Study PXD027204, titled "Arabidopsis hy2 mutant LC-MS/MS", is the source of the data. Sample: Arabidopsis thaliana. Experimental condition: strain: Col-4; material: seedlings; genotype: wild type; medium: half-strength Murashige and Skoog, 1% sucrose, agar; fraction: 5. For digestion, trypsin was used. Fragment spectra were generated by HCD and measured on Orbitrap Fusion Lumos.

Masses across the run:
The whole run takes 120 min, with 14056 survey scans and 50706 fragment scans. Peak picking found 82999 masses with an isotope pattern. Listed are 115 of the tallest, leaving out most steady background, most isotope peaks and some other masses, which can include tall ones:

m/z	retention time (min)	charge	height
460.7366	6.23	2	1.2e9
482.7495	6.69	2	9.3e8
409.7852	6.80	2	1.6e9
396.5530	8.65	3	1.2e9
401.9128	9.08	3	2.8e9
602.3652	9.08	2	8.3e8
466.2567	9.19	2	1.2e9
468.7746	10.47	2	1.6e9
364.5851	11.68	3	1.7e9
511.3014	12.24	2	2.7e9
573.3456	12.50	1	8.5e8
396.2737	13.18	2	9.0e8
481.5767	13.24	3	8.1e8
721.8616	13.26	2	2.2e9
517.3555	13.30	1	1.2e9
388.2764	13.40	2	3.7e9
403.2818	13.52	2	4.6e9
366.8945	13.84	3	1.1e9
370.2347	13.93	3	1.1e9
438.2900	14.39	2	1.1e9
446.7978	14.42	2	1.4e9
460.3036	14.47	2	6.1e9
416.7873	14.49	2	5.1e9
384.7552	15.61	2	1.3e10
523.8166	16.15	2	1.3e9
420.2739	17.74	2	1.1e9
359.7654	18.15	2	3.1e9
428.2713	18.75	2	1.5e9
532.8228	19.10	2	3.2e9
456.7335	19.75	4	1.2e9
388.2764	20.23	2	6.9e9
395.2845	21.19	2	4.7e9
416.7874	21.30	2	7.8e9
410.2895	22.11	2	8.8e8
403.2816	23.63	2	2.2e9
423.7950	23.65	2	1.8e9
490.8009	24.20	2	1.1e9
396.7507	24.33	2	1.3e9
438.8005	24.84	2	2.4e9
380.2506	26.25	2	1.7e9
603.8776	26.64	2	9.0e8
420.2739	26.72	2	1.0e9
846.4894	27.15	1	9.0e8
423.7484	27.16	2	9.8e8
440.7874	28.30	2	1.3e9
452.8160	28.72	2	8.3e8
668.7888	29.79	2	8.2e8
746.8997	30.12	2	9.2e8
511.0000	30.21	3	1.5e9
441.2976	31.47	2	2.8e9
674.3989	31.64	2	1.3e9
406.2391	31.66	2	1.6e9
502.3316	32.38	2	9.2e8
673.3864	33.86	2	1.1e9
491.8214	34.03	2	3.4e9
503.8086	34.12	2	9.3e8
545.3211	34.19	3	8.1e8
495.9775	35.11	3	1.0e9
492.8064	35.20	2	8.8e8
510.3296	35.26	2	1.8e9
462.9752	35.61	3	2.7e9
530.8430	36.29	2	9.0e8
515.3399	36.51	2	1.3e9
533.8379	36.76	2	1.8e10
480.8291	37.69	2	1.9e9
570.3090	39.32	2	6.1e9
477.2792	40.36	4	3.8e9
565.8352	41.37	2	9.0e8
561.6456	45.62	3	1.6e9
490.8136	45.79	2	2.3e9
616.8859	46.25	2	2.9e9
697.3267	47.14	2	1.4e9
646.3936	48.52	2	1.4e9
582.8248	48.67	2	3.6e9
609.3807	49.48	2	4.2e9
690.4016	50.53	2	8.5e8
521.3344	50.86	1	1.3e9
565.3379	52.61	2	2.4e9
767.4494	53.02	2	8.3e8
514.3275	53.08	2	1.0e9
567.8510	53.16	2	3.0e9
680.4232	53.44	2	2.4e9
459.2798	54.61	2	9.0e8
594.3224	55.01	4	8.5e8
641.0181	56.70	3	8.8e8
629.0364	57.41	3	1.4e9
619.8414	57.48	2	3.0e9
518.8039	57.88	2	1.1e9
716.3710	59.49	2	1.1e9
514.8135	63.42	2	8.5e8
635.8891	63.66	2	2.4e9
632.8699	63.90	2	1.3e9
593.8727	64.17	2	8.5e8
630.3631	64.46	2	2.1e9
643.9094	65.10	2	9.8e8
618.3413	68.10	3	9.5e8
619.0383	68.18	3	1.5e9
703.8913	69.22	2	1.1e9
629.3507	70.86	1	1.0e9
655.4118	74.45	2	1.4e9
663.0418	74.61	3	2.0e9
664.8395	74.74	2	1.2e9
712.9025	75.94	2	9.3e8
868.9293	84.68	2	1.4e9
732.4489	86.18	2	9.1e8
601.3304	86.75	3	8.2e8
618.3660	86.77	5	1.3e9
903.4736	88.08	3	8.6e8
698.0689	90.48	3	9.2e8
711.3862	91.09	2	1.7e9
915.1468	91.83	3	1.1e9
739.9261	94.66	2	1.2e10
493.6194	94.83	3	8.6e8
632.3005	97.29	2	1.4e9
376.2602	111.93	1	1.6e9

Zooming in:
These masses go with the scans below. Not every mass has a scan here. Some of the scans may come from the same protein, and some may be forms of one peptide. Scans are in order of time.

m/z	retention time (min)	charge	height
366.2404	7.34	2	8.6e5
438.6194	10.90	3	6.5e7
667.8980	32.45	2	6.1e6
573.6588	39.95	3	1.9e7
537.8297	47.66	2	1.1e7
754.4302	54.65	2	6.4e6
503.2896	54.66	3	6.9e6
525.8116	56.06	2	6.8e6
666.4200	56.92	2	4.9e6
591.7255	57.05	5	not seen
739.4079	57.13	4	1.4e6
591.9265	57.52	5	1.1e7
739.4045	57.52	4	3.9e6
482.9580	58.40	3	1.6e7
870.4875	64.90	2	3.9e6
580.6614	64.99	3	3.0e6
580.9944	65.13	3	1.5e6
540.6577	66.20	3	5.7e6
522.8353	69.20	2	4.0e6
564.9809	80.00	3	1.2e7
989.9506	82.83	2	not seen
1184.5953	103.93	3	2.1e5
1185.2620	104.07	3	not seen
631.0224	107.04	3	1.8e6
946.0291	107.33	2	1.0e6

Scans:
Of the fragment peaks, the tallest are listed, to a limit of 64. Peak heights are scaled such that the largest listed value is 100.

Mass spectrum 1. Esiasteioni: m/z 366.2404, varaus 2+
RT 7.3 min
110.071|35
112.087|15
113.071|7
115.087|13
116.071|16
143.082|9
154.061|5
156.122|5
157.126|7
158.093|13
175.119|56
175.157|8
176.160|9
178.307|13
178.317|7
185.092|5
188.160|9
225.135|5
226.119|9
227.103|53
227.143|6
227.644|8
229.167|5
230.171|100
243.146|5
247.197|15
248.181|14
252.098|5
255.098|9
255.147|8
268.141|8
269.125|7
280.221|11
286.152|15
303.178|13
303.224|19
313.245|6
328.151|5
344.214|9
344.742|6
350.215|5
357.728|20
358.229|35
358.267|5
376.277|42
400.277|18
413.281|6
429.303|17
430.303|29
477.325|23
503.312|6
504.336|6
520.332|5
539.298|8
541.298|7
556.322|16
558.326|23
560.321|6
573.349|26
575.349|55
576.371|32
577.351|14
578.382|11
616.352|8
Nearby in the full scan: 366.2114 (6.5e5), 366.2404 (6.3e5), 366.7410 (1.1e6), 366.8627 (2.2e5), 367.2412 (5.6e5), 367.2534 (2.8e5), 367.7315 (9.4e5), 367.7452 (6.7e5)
ID: no reliable match

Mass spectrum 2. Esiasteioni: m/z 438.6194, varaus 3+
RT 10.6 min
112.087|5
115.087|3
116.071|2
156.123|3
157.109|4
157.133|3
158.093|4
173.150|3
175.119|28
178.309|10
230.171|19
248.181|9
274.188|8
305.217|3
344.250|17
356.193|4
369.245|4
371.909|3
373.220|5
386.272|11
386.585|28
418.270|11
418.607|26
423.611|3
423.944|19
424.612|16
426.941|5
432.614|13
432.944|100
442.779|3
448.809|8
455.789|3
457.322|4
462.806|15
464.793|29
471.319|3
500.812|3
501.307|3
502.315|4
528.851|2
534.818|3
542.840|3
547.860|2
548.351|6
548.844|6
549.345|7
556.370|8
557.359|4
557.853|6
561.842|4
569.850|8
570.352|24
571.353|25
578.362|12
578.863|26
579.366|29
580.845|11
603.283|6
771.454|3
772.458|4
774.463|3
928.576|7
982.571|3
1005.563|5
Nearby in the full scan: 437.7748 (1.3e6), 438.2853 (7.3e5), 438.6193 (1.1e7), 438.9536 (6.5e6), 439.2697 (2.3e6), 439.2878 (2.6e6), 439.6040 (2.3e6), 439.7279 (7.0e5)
ID: [TMT6plex]-RPTK[TMT6plex]PTR [75%]; something else [25%]
From: hypothetical protein (At4g37300, A0A7G2F438), if the peptide is right
Identified fragments: 175.12 y1 | 373.22 y3 | 928.58 y6 | 464.79 y6++ | 386.27 b1 | 471.32 b4++ | 157.11 y1-H2O | 158.09 y1-NH3 | 356.19 y3-NH3 | 455.79 y6-H2O++ | 462.81 b4-NH3++ | 432.61 precursor-H2O+++ | 432.94 precursor-NH3+++ | 556.37 int PTK[TMT6plex] | 112.09 immonium R-NH3 | 230.17 intact tag

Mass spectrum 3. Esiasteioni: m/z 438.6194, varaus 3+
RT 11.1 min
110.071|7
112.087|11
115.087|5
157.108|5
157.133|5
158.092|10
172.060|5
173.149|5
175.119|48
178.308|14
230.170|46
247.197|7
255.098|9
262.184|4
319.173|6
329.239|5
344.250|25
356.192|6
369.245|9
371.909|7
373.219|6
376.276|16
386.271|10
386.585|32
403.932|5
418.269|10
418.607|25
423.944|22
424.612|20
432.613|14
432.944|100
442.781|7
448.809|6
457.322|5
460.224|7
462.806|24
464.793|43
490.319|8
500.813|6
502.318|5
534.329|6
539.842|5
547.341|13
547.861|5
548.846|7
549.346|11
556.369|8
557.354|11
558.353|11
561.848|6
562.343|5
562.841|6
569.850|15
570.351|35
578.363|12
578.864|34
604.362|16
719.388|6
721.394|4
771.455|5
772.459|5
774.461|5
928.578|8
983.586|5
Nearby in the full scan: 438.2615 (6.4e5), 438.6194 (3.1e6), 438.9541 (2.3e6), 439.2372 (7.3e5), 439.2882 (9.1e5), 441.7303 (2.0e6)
ID: [TMT6plex]-RPTK[TMT6plex]PTR [70%]; something else [30%]
From: hypothetical protein (At4g37300, A0A7G2F438), if the peptide is right
Identified fragments: 175.12 y1 | 373.22 y3 | 928.58 y6 | 464.79 y6++ | 386.27 b1 | 157.11 y1-H2O | 158.09 y1-NH3 | 356.19 y3-NH3 | 462.81 b4-NH3++ | 432.61 precursor-H2O+++ | 432.94 precursor-NH3+++ | 556.37 int PTK[TMT6plex] | 112.09 immonium R-NH3 | 230.17 intact tag

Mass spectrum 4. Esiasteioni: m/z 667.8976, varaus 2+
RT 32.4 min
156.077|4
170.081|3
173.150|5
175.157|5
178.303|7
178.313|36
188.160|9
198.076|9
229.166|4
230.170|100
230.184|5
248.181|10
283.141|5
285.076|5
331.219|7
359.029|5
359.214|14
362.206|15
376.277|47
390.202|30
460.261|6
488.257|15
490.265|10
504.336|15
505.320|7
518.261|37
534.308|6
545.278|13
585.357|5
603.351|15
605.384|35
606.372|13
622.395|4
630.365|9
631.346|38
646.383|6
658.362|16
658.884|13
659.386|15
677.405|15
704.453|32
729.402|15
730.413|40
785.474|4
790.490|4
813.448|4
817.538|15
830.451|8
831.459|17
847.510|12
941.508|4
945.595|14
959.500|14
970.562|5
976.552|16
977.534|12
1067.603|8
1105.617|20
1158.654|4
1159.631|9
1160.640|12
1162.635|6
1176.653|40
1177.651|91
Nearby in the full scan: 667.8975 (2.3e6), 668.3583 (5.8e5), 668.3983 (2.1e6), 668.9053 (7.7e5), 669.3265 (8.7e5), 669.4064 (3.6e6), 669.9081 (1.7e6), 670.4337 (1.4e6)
ID: [TMT6plex]-C[Carbamidomethyl]QIVTQK[TMT6plex] [99%]
From: Transcription regulator (NOT1, F4HVV6)
Identified fragments: 376.28 y1 | 504.34 y2 | 605.38 y3 | 704.45 y4 | 817.54 y5 | 945.60 y6 | 390.20 b1 | 518.26 b2 | 631.35 b3 | 730.41 b4 | 831.46 b5 | 813.45 b5-H2O | 941.51 b6-H2O | 362.21 a1 | 490.27 a2 | 603.35 a3 | 659.39 precursor-NH3++ | 230.17 intact tag
Likely co-fragmented peptide: [TMT6plex]-EEGLATEK[TMT6plex]/2 at m/z 667.88, with 488.26 b2 | 505.32 y2 | 545.28 b3 | 606.37 y3 | 658.36 b4 | 677.41 y4 | 729.40 b5 | 790.49 y5 | 830.45 b6 | 847.51 y6 | 976.55 y7

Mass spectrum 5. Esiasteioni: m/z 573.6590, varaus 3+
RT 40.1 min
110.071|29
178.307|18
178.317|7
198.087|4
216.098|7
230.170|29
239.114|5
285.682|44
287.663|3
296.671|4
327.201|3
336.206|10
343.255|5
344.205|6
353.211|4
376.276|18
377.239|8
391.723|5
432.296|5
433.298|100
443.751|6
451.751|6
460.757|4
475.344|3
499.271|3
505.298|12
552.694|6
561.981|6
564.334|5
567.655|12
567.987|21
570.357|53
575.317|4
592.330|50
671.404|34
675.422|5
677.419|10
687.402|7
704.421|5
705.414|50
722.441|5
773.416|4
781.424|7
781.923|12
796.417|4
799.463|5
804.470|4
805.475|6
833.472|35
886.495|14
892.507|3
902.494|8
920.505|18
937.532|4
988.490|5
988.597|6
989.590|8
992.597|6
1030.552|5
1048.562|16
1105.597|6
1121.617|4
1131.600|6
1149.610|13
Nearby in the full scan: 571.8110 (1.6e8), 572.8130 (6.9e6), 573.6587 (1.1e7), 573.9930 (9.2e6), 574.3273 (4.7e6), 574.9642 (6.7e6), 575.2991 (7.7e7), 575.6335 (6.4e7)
ID: [TMT6plex]-FQSLQSQTHGK[TMT6plex] [99%]
From: hypothetical protein (At4g37300, A0A7G2F438)
Identified fragments: 376.28 y1 | 433.30 y2 | 570.36 y3 | 285.68 y3++ | 671.40 y4 | 336.21 y4++ | 799.46 y5 | 886.50 y6 | 443.75 y6++ | 377.24 b1 | 505.30 b2 | 592.33 b3 | 705.41 b4 | 833.47 b5 | 920.51 b6 | 1048.56 b7 | 1149.61 b8 | 327.20 y4-H2O++ | 391.72 y5-NH3++ | 499.27 y7-NH3++ | 687.40 b4-H2O | 902.49 b6-H2O | 1030.55 b7-H2O | 1131.60 b8-H2O | 564.33 a3 | 677.42 a4 | 805.48 a5 | 892.51 a6 | 1121.62 a8 | 567.66 precursor-H2O+++ | 567.99 precursor-NH3+++ | 198.09 int QS-H2O | 216.10 int QS | 239.11 int TH | 110.07 immonium H | 230.17 intact tag

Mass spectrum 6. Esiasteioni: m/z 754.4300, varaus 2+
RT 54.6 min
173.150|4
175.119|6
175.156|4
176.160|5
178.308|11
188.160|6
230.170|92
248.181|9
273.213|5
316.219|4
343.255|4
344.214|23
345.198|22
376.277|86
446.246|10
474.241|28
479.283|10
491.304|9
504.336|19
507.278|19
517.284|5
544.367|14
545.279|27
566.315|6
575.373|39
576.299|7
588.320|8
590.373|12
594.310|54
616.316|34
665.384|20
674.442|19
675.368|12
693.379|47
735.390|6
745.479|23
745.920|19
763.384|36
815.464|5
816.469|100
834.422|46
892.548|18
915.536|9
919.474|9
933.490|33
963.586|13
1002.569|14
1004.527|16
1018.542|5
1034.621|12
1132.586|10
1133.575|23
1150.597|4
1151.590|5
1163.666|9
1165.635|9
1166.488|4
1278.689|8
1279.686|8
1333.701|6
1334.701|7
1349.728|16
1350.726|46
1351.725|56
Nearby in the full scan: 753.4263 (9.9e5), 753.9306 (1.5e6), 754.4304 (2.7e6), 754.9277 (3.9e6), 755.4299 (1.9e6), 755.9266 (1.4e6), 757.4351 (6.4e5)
ID: [TMT6plex]-DEAAFAVAQK[TMT6plex] [99%]
From: Transcription regulator (NOT1, F4HVV6)
Identified fragments: 376.28 y1 | 504.34 y2 | 575.37 y3 | 674.44 y4 | 745.48 y5 | 892.55 y6 | 963.59 y7 | 1034.62 y8 | 1163.67 y9 | 345.20 b1 | 474.24 b2 | 545.28 b3 | 616.32 b4 | 763.38 b5 | 834.42 b6 | 933.49 b7 | 1004.53 b8 | 1132.59 b9 | 446.25 a2 | 517.28 a3 | 588.32 a4 | 735.39 a5 | 745.92 precursor-NH3++ | 230.17 intact tag
Likely co-fragmented peptide: [TMT6plex]-NYSVPEVDK[TMT6plex]/2 at m/z 754.92, with 491.30 y2 | 507.28 b2 | 590.37 y3 | 594.31 b3 | 693.38 b4 | 816.47 y5 | 915.54 y6 | 919.47 b6 | 1002.57 y7 | 1018.54 b7 | 1133.58 b8 | 1165.64 y8

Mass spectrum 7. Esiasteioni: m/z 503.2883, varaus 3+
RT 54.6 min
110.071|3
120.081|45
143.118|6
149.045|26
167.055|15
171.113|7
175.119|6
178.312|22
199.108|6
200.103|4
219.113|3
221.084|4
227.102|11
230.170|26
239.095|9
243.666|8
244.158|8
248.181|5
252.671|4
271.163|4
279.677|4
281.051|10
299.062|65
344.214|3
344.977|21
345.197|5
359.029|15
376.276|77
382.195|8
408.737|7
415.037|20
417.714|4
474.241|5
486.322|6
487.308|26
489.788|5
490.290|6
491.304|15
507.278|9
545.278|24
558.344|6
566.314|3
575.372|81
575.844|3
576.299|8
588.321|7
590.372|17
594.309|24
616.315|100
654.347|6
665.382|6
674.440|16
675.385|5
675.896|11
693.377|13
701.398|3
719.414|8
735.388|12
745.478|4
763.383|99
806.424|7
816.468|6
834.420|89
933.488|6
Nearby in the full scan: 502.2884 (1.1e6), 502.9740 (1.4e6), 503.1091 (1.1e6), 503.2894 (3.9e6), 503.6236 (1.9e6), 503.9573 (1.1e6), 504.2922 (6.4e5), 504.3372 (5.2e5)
Same neutral mass as scan 6, in a different charge state and at about the same time. The peaks in common include that scan's b4, b5, b6, b7, y1, y3, y4 and y5.
ID: [TMT6plex]-DEAAFAVAQK[TMT6plex] [99%]
From: Transcription regulator (NOT1, F4HVV6)
Identified fragments: 376.28 y1 | 252.67 y2++ | 575.37 y3 | 674.44 y4 | 745.48 y5 | 345.20 b1 | 474.24 b2 | 545.28 b3 | 616.32 b4 | 763.38 b5 | 834.42 b6 | 933.49 b7 | 486.32 y2-H2O | 487.31 y2-NH3 | 244.16 y2-NH3++ | 558.34 y3-NH3 | 279.68 y3-NH3++ | 588.32 a4 | 735.39 a5 | 806.42 a6 | 143.12 int AV-CO | 171.11 int AV | 200.10 int AQ | 219.11 int AF | 120.08 immonium F | 230.17 intact tag

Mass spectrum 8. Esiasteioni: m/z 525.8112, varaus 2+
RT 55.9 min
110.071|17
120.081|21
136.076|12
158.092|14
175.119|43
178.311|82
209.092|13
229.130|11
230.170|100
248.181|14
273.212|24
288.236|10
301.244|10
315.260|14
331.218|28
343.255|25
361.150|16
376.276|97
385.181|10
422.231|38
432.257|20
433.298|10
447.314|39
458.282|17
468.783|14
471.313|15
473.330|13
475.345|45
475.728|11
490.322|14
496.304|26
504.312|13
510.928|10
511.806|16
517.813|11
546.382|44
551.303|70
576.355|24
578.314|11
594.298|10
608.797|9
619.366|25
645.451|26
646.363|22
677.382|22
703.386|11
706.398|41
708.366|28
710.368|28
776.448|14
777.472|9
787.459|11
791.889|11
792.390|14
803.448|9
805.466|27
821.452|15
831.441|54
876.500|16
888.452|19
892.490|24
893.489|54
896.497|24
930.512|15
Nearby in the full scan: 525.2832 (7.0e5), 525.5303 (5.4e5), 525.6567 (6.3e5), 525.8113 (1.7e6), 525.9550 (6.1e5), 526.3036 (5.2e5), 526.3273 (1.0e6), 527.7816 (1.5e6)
ID: [TMT6plex]-LFESVAR [98%]
From: Transcription regulator (NOT1, F4HVV6)
Identified fragments: 175.12 y1 | 432.26 y4 | 708.37 y6 | 343.26 b1 | 490.32 b2 | 619.37 b3 | 706.40 b4 | 805.47 b5 | 876.50 b6 | 158.09 y1-NH3 | 229.13 y2-NH3 | 787.46 b5-H2O | 315.26 a1 | 777.47 a5 | 120.08 immonium F | 230.17 intact tag
Likely co-fragmented peptide: [TMT6plex]-LDSTGQVVAVK[TMT6plex]/3 at m/z 525.66, with 376.28 y1 | 458.28 b2 | 475.35 y2 | 546.38 y3 | 645.45 y4 | 646.36 b4 | 703.39 b5 | 831.44 b6 | 930.51 b7

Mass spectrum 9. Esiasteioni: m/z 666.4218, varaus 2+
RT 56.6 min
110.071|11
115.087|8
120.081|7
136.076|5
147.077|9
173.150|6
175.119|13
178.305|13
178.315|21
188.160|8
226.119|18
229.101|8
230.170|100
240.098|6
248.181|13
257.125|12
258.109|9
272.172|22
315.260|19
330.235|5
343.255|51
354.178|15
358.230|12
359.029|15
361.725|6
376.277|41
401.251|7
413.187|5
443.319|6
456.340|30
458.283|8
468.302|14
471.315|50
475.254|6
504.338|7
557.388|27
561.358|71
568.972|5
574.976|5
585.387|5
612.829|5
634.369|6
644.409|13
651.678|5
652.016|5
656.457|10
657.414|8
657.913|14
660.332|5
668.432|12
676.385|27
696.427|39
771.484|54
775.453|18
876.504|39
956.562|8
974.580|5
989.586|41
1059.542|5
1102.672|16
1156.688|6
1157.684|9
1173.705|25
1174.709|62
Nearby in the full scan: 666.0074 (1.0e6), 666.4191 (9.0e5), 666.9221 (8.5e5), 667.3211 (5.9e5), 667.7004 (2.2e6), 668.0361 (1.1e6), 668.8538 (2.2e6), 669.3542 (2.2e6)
ID: [TMT6plex]-LLTVN[Deamidated]GQK[TMT6plex] [99%]
From: Transcription regulator (NOT1, F4HVV6)
Identified fragments: 376.28 y1 | 504.34 y2 | 561.36 y3 | 676.39 y4 | 775.45 y5 | 876.50 y6 | 989.59 y7 | 343.26 b1 | 456.34 b2 | 557.39 b3 | 656.46 b4 | 771.48 b5 | 956.56 b7 | 315.26 a1 | 657.41 precursor-H2O++ | 657.91 precursor-NH3++ | 230.17 intact tag

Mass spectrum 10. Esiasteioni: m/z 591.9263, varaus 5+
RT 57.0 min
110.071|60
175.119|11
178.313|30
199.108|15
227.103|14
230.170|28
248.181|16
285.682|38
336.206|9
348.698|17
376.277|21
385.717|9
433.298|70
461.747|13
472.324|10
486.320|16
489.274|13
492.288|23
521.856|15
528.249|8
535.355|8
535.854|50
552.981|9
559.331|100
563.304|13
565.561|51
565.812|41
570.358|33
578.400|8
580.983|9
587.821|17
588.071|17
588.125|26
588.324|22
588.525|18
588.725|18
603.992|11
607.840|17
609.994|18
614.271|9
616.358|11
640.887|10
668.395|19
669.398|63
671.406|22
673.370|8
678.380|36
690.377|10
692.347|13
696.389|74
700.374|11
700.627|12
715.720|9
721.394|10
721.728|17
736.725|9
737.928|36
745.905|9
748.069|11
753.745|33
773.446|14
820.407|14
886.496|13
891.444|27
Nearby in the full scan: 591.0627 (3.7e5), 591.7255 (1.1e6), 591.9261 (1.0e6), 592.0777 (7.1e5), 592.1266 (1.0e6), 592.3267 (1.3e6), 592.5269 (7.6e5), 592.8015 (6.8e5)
ID: [TMT6plex]-ITDHPEADK[TMT6plex]FQSLQSQTHGK[TMT6plex] with an M+1 precursor [98%]
From: hypothetical protein (At4g37300, A0A7G2F438)
Identified fragments: 376.28 y1 | 433.30 y2 | 570.36 y3 | 285.68 y3++ | 671.41 y4 | 336.21 y4++ | 886.50 y6 | 607.84 y9++ | 616.36 y12+++ | 678.38 y14+++ | 721.39 y15+++ | 753.75 y16+++ | 559.33 b3 | 696.39 b4 | 348.70 b4++ | 461.75 b6++ | 489.27 b9+++ | 580.98 b11+++ | 609.99 b12+++ | 690.38 b14+++ | 668.40 a4 | 588.13 precursor-H2O^5 | 588.32 precursor-NH3^5 | 199.11 int PE-CO | 227.10 int PE | 673.37 int EADK[TMT6plex] | 110.07 immonium H | 230.17 intact tag | 588.53 precursor-NH3^5 iso1 | 588.73 precursor-NH3^5 iso2 | 669.40 a4 iso1 | 721.73 y15+++ iso1

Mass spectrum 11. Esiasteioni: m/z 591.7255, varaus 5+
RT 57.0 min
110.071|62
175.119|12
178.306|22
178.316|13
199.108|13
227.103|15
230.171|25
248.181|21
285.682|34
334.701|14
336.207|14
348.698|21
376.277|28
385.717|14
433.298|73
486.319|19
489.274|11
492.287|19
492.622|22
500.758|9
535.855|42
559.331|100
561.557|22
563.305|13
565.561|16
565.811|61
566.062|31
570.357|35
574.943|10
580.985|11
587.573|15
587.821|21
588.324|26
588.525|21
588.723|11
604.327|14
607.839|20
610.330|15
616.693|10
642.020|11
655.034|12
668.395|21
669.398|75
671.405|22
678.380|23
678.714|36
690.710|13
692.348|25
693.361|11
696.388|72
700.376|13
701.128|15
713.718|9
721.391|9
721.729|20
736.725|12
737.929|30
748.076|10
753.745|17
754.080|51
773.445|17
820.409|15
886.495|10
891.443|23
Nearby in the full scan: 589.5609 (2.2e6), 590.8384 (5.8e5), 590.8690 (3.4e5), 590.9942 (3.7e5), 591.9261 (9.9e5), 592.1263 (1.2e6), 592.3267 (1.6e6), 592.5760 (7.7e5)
Relative to scan 5, this peptide measures about 1235.64 Da heavier. Shared peaks include that scan's y1, y2, y3, y3++, y4, y4++ and y6.
ID: [TMT6plex]-ITDHPEADK[TMT6plex]FQSLQSQTHGK[TMT6plex] [99%]
From: hypothetical protein (At4g37300, A0A7G2F438)
Identified fragments: 376.28 y1 | 433.30 y2 | 570.36 y3 | 285.68 y3++ | 671.41 y4 | 336.21 y4++ | 886.50 y6 | 607.84 y9++ | 678.38 y14+++ | 721.39 y15+++ | 753.75 y16+++ | 559.33 b3 | 696.39 b4 | 348.70 b4++ | 489.27 b9+++ | 580.99 b11+++ | 668.40 a4 | 588.32 precursor-NH3^5 | 110.07 immonium H | 230.17 intact tag | 588.53 precursor-NH3^5 iso1 | 588.72 precursor-NH3^5 iso2 | 678.71 y14+++ iso1 | 721.73 y15+++ iso1

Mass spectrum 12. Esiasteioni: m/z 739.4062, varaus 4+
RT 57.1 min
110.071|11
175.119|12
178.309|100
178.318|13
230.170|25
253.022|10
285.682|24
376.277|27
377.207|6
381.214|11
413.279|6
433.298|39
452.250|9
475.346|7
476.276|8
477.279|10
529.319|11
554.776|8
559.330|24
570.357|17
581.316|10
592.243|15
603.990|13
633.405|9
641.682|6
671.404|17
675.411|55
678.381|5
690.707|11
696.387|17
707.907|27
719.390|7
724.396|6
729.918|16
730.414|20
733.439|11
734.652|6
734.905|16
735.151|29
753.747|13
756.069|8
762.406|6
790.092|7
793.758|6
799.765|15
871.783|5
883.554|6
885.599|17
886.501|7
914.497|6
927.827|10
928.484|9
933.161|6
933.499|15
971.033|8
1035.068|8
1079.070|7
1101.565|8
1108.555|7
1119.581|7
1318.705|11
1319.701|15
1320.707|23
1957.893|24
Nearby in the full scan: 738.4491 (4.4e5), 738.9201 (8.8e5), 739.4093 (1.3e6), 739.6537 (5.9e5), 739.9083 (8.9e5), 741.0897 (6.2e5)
The same neutral mass as scan 11, at another charge and at about the same time. Recurring here: that scan's y1, y2, y3, y3++, y4, y6, y14+++ and y16+++.
ID: [TMT6plex]-ITDHPEADK[TMT6plex]FQSLQSQTHGK[TMT6plex] [99%]
From: hypothetical protein (At4g37300, A0A7G2F438)
Identified fragments: 376.28 y1 | 433.30 y2 | 570.36 y3 | 285.68 y3++ | 671.40 y4 | 886.50 y6 | 678.38 y14+++ | 753.75 y16+++ | 559.33 b3 | 696.39 b4 | 1108.56 b8 | 554.78 b8++ | 914.50 b12++ | 971.03 b13++ | 1035.07 b14++ | 719.39 b15+++ | 724.40 b9-H2O++ | 734.91 precursor-H2O++++ | 735.15 precursor-NH3++++ | 110.07 immonium H | 230.17 intact tag

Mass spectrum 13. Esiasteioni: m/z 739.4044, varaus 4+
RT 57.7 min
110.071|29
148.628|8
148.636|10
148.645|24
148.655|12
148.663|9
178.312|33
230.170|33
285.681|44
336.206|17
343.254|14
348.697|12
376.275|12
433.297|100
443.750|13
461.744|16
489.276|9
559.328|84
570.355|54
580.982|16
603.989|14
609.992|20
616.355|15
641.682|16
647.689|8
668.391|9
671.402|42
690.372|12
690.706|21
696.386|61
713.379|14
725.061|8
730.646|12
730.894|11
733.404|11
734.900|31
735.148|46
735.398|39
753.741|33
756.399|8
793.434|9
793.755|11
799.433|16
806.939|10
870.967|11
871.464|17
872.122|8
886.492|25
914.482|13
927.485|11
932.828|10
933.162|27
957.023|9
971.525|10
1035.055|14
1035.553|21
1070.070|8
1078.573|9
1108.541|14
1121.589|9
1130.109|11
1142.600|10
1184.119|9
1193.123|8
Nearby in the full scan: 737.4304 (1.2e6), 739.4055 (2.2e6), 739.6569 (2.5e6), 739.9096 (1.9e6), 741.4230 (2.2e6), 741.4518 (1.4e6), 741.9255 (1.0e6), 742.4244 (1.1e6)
Same neutral mass as scan 11, at another charge. Recurring here: scan 11's y1, y2, y3, y3++, y4, y4++, y6 and y16+++.
ID: [TMT6plex]-ITDHPEADK[TMT6plex]FQSLQSQTHGK[TMT6plex] [99%]
From: hypothetical protein (At4g37300, A0A7G2F438)
Identified fragments: 376.28 y1 | 433.30 y2 | 570.36 y3 | 285.68 y3++ | 671.40 y4 | 336.21 y4++ | 886.49 y6 | 443.75 y6++ | 616.36 y12+++ | 1130.11 y16++ | 753.74 y16+++ | 799.43 y17+++ | 343.25 b1 | 559.33 b3 | 696.39 b4 | 348.70 b4++ | 793.43 b5 | 461.74 b6++ | 1108.54 b8 | 733.40 b9++ | 489.28 b9+++ | 806.94 b10++ | 870.97 b11++ | 580.98 b11+++ | 914.48 b12++ | 609.99 b12+++ | 647.69 b13+++ | 1035.06 b14++ | 690.37 b14+++ | 1078.57 b15++ | 1142.60 b16++ | 1193.12 b17++ | 1121.59 y16-NH3++ | 1184.12 b17-H2O++ | 668.39 a4 | 734.90 precursor-H2O++++ | 735.15 precursor-NH3++++ | 110.07 immonium H | 230.17 intact tag | 690.71 b14+++ iso1 | 735.40 precursor-NH3++++ iso1 | 871.46 b11++ iso1 | 1035.55 b14++ iso1

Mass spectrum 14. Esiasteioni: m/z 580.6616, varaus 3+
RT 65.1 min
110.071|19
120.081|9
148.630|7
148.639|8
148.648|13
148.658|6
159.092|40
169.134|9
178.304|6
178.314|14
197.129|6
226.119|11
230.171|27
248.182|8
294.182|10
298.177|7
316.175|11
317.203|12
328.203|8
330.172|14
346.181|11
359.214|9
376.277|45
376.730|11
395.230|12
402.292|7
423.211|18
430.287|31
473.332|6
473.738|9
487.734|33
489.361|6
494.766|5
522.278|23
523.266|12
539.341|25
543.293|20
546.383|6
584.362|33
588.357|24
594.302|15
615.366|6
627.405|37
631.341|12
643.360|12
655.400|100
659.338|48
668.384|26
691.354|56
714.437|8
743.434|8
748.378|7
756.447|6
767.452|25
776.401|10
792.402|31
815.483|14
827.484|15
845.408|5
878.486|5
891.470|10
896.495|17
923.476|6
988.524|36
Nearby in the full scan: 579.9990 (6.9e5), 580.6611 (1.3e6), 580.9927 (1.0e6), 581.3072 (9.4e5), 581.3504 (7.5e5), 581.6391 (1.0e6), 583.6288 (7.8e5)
ID: [TMT6plex]-SIPGAPPVTPAGSFGR [99%]
From: NPL4-like protein 2 (At2g47970, O82264)
Identified fragments: 523.27 y5 | 594.30 y6 | 691.35 y7 | 346.18 y7++ | 792.40 y8 | 891.47 y9 | 988.52 y10 | 494.77 y10++ | 543.29 y11++ | 317.20 b1 | 430.29 b2 | 584.36 b4 | 655.40 b5 | 402.29 a2 | 627.41 a5 | 226.12 int PGA | 294.18 int PPV | 298.18 int PVT | 395.23 int PPVT | 120.08 immonium F | 230.17 intact tag
Likely co-fragmented peptide: [TMT6plex]-EYHWEVEYK[TMT6plex]/3 at m/z 580.97, with 376.28 y1 | 522.28 b2 | 539.34 y2 | 659.34 b3 | 668.38 y3 | 767.45 y4 | 896.50 y5

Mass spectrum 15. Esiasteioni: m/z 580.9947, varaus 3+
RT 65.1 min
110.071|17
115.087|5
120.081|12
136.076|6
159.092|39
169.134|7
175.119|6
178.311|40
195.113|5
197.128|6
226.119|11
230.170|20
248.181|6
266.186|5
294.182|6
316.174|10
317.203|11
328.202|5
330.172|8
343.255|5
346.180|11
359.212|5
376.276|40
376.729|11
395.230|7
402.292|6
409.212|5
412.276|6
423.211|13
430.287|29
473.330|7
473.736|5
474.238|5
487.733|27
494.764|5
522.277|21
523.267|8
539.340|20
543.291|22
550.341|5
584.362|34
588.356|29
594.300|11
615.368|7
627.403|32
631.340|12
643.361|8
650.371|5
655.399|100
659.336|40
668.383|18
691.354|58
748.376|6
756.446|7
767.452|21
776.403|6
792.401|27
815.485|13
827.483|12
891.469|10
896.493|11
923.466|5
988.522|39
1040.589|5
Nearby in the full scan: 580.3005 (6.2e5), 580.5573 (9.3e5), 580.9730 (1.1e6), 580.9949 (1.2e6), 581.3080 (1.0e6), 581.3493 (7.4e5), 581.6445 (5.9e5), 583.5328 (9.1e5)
ID: [TMT6plex]-SIPGAPPVTPAGSFGR with an M+1 precursor [99%]
From: NPL4-like protein 2 (At2g47970, O82264)
Identified fragments: 175.12 y1 | 523.27 y5 | 594.30 y6 | 691.35 y7 | 346.18 y7++ | 792.40 y8 | 891.47 y9 | 988.52 y10 | 494.76 y10++ | 543.29 y11++ | 317.20 b1 | 430.29 b2 | 584.36 b4 | 655.40 b5 | 412.28 b2-H2O | 402.29 a2 | 627.40 a5 | 226.12 int PGA | 294.18 int PPV | 395.23 int PPVT | 120.08 immonium F | 230.17 intact tag

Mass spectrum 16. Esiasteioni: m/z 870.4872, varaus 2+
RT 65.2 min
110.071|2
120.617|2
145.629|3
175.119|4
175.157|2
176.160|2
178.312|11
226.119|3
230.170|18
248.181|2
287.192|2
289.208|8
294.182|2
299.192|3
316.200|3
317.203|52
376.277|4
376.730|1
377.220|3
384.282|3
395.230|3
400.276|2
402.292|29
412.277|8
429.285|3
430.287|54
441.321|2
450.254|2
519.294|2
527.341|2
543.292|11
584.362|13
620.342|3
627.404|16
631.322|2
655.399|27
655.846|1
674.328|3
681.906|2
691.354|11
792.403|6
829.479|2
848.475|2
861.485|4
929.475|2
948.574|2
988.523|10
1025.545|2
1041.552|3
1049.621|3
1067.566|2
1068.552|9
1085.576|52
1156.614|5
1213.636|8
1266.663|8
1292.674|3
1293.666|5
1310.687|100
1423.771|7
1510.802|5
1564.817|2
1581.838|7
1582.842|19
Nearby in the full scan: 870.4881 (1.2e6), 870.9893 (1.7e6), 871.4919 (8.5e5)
Same neutral mass as scan 14, at another charge and at about the same time. Recurring here: scan 14's b1, b2, b4, b5, y7, y8, y10 and y11++.
ID: [TMT6plex]-SIPGAPPVTPAGSFGR [99%]
From: NPL4-like protein 2 (At2g47970, O82264)
Identified fragments: 175.12 y1 | 691.35 y7 | 792.40 y8 | 988.52 y10 | 1085.58 y11 | 543.29 y11++ | 1156.61 y12 | 1213.64 y13 | 1310.69 y14 | 655.85 y14++ | 1423.77 y15 | 317.20 b1 | 430.29 b2 | 527.34 b3 | 584.36 b4 | 655.40 b5 | 948.57 b8 | 1049.62 b9 | 674.33 y7-NH3 | 1067.57 y11-H2O | 1068.55 y11-NH3 | 1292.67 y14-H2O | 1293.67 y14-NH3 | 412.28 b2-H2O | 289.21 a1 | 402.29 a2 | 627.40 a5 | 861.49 precursor-H2O++ | 226.12 int PGA | 294.18 int PPV | 395.23 int PPVT | 519.29 int PGAPPV | 230.17 intact tag

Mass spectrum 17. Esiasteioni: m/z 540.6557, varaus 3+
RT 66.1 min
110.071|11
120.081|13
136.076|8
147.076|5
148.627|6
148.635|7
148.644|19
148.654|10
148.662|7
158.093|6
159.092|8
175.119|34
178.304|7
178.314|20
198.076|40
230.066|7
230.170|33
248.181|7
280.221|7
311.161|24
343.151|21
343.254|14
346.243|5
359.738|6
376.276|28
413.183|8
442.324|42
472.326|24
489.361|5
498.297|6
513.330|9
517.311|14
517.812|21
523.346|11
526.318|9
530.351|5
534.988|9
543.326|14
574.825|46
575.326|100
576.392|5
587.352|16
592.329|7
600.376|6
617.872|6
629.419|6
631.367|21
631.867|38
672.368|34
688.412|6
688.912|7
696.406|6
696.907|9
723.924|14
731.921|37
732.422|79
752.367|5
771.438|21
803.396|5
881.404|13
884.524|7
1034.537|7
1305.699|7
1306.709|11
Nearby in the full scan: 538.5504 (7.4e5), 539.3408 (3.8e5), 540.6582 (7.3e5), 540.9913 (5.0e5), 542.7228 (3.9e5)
ID: [TMT6plex]-K[TMT6plex]MTVDDLIAR [95%]
From: NPL4-like protein 2 (At2g47970, O82264)
Identified fragments: 175.12 y1 | 472.33 y4 | 587.35 y5 | 359.74 b2++ | 517.31 b5++ | 574.83 b6++ | 631.37 b7++ | 158.09 y1-NH3 | 534.99 precursor-NH3+++ | 230.17 intact tag

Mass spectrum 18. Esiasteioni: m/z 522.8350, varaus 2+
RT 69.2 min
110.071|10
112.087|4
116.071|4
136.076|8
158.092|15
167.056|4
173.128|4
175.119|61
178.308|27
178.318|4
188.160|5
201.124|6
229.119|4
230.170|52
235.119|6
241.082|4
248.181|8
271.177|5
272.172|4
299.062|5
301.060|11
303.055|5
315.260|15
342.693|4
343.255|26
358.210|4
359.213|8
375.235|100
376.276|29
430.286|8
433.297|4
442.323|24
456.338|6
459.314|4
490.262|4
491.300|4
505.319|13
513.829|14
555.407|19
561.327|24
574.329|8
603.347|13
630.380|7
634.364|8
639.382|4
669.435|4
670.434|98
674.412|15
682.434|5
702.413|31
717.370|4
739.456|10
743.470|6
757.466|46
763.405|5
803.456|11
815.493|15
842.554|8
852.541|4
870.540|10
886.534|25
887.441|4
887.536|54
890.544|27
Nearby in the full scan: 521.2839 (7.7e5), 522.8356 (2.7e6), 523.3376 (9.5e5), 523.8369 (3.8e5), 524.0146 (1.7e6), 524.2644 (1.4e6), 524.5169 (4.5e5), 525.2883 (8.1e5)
ID: [TMT6plex]-LVLDSLR [95%]
From: Transcription regulator (NOT1, F4HVV6)
Identified fragments: 175.12 y1 | 375.24 y3 | 490.26 y4 | 603.35 y5 | 702.41 y6 | 343.26 b1 | 442.32 b2 | 555.41 b3 | 670.43 b4 | 757.47 b5 | 158.09 y1-NH3 | 271.18 y2-NH3 | 358.21 y3-NH3 | 739.46 b5-H2O | 852.54 b6-H2O | 315.26 a1 | 513.83 precursor-H2O++ | 173.13 int SL-CO | 201.12 int SL | 229.12 int LD | 112.09 immonium R-NH3 | 230.17 intact tag

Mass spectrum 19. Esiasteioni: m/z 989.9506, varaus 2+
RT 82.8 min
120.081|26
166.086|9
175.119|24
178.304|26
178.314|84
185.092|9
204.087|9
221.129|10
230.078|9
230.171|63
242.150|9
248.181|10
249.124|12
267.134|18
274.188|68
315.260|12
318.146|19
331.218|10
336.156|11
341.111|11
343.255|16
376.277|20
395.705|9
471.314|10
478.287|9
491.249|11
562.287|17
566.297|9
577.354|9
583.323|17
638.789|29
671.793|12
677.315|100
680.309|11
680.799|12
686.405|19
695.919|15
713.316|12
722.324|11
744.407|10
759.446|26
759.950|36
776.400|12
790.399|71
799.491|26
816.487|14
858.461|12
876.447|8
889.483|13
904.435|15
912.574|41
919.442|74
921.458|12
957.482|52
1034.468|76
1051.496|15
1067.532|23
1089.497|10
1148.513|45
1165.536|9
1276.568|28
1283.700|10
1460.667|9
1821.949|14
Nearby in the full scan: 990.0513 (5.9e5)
ID: [TMT6plex]-TC[Carbamidomethyl]ADLEDNQTTFSTF [99%]
From: Transcription regulator (NOT1, F4HVV6)
Identified fragments: 166.09 y1 | 267.13 y2 | 331.22 b1 | 491.25 b2 | 562.29 b3 | 677.32 b4 | 790.40 b5 | 919.44 b6 | 1034.47 b7 | 1148.51 b8 | 1276.57 b9 | 249.12 y2-H2O | 336.16 y3-H2O | 1460.67 b11-H2O | 120.08 immonium F | 230.17 intact tag

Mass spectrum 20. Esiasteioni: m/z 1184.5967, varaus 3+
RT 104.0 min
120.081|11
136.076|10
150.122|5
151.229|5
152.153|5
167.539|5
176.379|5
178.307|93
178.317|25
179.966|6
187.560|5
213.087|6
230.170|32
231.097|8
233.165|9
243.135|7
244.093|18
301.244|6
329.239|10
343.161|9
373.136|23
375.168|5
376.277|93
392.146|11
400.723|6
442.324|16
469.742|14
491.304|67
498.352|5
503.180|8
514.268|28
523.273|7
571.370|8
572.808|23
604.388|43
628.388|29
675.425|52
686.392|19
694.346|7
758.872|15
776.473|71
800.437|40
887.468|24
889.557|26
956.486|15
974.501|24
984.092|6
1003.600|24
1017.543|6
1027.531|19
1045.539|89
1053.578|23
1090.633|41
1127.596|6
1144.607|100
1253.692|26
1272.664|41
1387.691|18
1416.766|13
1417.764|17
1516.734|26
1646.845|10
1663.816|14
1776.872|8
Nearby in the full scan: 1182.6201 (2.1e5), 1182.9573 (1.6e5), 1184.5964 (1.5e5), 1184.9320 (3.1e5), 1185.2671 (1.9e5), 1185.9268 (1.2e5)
ID: [TMT6plex]-VLGEGDSSAVQDEFLETEYYSNLTAIDK[TMT6plex] [99%]
From: hypothetical protein (At4g37300, A0A7G2F438)
Identified fragments: 376.28 y1 | 491.30 y2 | 604.39 y3 | 675.43 y4 | 776.47 y5 | 889.56 y6 | 1003.60 y7 | 1090.63 y8 | 1253.69 y9 | 1416.77 y10 | 1646.85 y12 | 329.24 b1 | 442.32 b2 | 628.39 b4 | 800.44 b6 | 887.47 b7 | 974.50 b8 | 1045.54 b9 | 1144.61 b10 | 1272.66 b11 | 1387.69 b12 | 1516.73 b13 | 1663.82 b14 | 956.49 b8-H2O | 1027.53 b9-H2O | 301.24 a1 | 1017.54 a9 | 213.09 int ET-H2O | 231.10 int ET | 243.14 int LE | 244.09 int QD | 343.16 int VQD | 373.14 int QDE | 392.15 int DEF | 120.08 immonium F | 136.08 immonium Y | 230.17 intact tag | 1417.76 y10 iso1

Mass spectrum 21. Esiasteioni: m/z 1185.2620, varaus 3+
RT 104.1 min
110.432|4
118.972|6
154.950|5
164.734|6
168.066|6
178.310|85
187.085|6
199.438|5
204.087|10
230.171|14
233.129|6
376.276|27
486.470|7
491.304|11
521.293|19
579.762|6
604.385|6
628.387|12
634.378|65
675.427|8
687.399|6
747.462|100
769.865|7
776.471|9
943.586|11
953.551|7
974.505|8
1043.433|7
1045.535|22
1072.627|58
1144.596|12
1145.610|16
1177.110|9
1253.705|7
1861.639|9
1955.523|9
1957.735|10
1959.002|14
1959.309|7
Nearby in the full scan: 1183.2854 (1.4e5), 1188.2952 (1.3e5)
ID: [TMT6plex]-VLGEGDSSAVQDEFLETEYYSNLTAIDK[TMT6plex] with an M+2 precursor [75%]; [TMT6plex]-VLGEGDSSAVQ[Deamidated]DEFLETEYYSNLTAIDK[TMT6plex] with an M+1 precursor [10%]; something else [15%]
Either deamidation, or the instrument picked a heavier isotope.
From: hypothetical protein (At4g37300, A0A7G2F438)
Identified fragments for the leading candidate: 376.28 y1 | 491.30 y2 | 604.39 y3 | 675.43 y4 | 776.47 y5 | 1253.71 y9 | 628.39 b4 | 974.51 b8 | 1045.54 b9 | 1144.60 b10 | 1072.63 y8-H2O | 230.17 intact tag

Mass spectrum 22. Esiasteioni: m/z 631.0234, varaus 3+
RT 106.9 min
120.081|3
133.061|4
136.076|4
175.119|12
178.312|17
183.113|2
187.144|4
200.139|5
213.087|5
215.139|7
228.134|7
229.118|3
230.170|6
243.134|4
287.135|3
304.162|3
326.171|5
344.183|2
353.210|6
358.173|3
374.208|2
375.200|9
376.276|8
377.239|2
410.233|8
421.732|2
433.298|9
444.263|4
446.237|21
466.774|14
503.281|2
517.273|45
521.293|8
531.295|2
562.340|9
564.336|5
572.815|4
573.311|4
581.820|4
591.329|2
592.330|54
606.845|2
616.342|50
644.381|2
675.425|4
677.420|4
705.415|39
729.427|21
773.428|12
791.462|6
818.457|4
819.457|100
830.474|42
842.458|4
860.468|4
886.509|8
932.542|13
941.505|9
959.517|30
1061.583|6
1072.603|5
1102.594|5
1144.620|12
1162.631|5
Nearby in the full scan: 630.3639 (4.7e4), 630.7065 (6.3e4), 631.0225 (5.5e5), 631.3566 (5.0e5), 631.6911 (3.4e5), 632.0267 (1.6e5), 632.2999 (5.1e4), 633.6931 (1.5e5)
ID: [TMT6plex]-FGSALNIETLVAAAER [99%]
From: Transcription regulator (NOT1, F4HVV6)
Identified fragments: 175.12 y1 | 304.16 y2 | 375.20 y3 | 446.24 y4 | 517.27 y5 | 616.34 y6 | 729.43 y7 | 830.47 y8 | 959.52 y9 | 1072.60 y10 | 377.24 b1 | 521.29 b3 | 592.33 b4 | 705.42 b5 | 819.46 b6 | 932.54 b7 | 1061.58 b8 | 1162.63 b9 | 287.14 y2-NH3 | 358.17 y3-NH3 | 941.51 y9-H2O | 503.28 b3-H2O | 1144.62 b9-H2O | 564.34 a4 | 677.42 a5 | 791.46 a6 | 187.14 int TL-CO | 200.14 int LN-CO | 215.14 int TL | 228.13 int LN | 243.13 int IE | 326.17 int IET-H2O | 344.18 int IET | 120.08 immonium F | 230.17 intact tag

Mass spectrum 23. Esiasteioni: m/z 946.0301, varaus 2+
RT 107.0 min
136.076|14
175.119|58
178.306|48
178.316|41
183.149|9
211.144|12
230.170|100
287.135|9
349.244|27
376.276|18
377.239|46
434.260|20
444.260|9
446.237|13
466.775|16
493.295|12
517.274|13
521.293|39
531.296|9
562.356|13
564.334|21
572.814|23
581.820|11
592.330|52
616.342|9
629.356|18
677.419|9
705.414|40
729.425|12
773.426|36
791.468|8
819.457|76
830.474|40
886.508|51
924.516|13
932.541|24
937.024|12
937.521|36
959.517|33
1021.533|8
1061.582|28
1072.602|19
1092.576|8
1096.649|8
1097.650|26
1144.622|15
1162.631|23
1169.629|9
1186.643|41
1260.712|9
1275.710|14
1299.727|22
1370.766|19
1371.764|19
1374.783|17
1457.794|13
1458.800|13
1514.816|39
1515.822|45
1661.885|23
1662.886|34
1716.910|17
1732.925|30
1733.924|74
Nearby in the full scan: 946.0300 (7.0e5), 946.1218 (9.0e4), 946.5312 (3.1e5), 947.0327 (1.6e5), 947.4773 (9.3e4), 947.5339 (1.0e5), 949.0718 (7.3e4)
Same neutral mass as scan 22, in a different charge state and at about the same time. The peaks in common include scan 22's y1, y4, y5, y6, y7, y8, y9 and y10.
ID: [TMT6plex]-FGSALNIETLVAAAER [99%]
From: Transcription regulator (NOT1, F4HVV6)
Identified fragments: 175.12 y1 | 446.24 y4 | 517.27 y5 | 616.34 y6 | 729.43 y7 | 830.47 y8 | 959.52 y9 | 1072.60 y10 | 1186.64 y11 | 1299.73 y12 | 1370.77 y13 | 1457.79 y14 | 1514.82 y15 | 377.24 b1 | 434.26 b2 | 521.29 b3 | 592.33 b4 | 705.41 b5 | 819.46 b6 | 932.54 b7 | 1061.58 b8 | 1162.63 b9 | 1275.71 b10 | 1374.78 b11 | 287.14 y2-NH3 | 1144.62 b9-H2O | 349.24 a1 | 493.30 a3 | 564.33 a4 | 677.42 a5 | 937.02 precursor-H2O++ | 937.52 precursor-NH3++ | 230.17 intact tag | 1371.76 y13 iso1 | 1458.80 y14 iso1 | 1515.82 y15 iso1

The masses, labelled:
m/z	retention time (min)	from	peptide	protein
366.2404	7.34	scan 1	not assigned	-
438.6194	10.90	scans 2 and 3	[TMT6plex]-RPTK[TMT6plex]PTR (uncertain)	hypothetical protein (A0A7G2F438), if the peptide is right
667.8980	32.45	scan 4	[TMT6plex]-C[Carbamidomethyl]QIVTQK[TMT6plex]	NOT1
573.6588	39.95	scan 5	[TMT6plex]-FQSLQSQTHGK[TMT6plex]	hypothetical protein (A0A7G2F438)
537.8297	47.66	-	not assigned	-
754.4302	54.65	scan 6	[TMT6plex]-DEAAFAVAQK[TMT6plex]	NOT1
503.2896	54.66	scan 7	[TMT6plex]-DEAAFAVAQK[TMT6plex]	NOT1
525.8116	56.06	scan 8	[TMT6plex]-LFESVAR	NOT1
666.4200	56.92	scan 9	[TMT6plex]-LLTVN[Deamidated]GQK[TMT6plex]	NOT1
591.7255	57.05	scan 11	[TMT6plex]-ITDHPEADK[TMT6plex]FQSLQSQTHGK[TMT6plex]	hypothetical protein (A0A7G2F438)
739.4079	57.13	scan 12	[TMT6plex]-ITDHPEADK[TMT6plex]FQSLQSQTHGK[TMT6plex]	hypothetical protein (A0A7G2F438)
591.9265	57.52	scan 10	[TMT6plex]-ITDHPEADK[TMT6plex]FQSLQSQTHGK[TMT6plex] with an M+1 precursor	hypothetical protein (A0A7G2F438)
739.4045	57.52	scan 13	[TMT6plex]-ITDHPEADK[TMT6plex]FQSLQSQTHGK[TMT6plex]	hypothetical protein (A0A7G2F438)
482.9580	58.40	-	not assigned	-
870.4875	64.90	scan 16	[TMT6plex]-SIPGAPPVTPAGSFGR	At2g47970
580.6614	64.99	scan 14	[TMT6plex]-SIPGAPPVTPAGSFGR	At2g47970
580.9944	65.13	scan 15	[TMT6plex]-SIPGAPPVTPAGSFGR with an M+1 precursor	At2g47970
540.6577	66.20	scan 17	[TMT6plex]-K[TMT6plex]MTVDDLIAR	At2g47970
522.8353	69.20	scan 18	[TMT6plex]-LVLDSLR	NOT1
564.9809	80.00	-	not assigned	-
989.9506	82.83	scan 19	[TMT6plex]-TC[Carbamidomethyl]ADLEDNQTTFSTF	NOT1
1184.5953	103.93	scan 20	[TMT6plex]-VLGEGDSSAVQDEFLETEYYSNLTAIDK[TMT6plex]	hypothetical protein (A0A7G2F438)
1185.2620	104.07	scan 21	[TMT6plex]-VLGEGDSSAVQDEFLETEYYSNLTAIDK[TMT6plex] with an M+2 precursor (uncertain)	hypothetical protein (A0A7G2F438)
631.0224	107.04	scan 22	[TMT6plex]-FGSALNIETLVAAAER	NOT1
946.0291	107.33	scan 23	[TMT6plex]-FGSALNIETLVAAAER	NOT1

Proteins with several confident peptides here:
- Scans 4, 6, 7, 8, 9, 18, 19, 22 and 23: 7 peptides of Transcription regulator (NOT1, F4HVV6). These scans cover residues 329-343, 810-816, 975-990, 1672-1678, 1710-1719, 2101-2108 and 2402-2408 of its 2431 residues.
- Scans 5, 10, 11, 12, 13, 20 and 21: 3 peptides of hypothetical protein (At4g37300, A0A7G2F438). These scans cover residues 57-104 of its 173 residues. Scans 2 and 3 may belong here too.
- Scans 14, 15, 16 and 17: 2 peptides of NPL4-like protein 2 (At2g47970, O82264). These scans cover residues 92-117 of its 413 residues.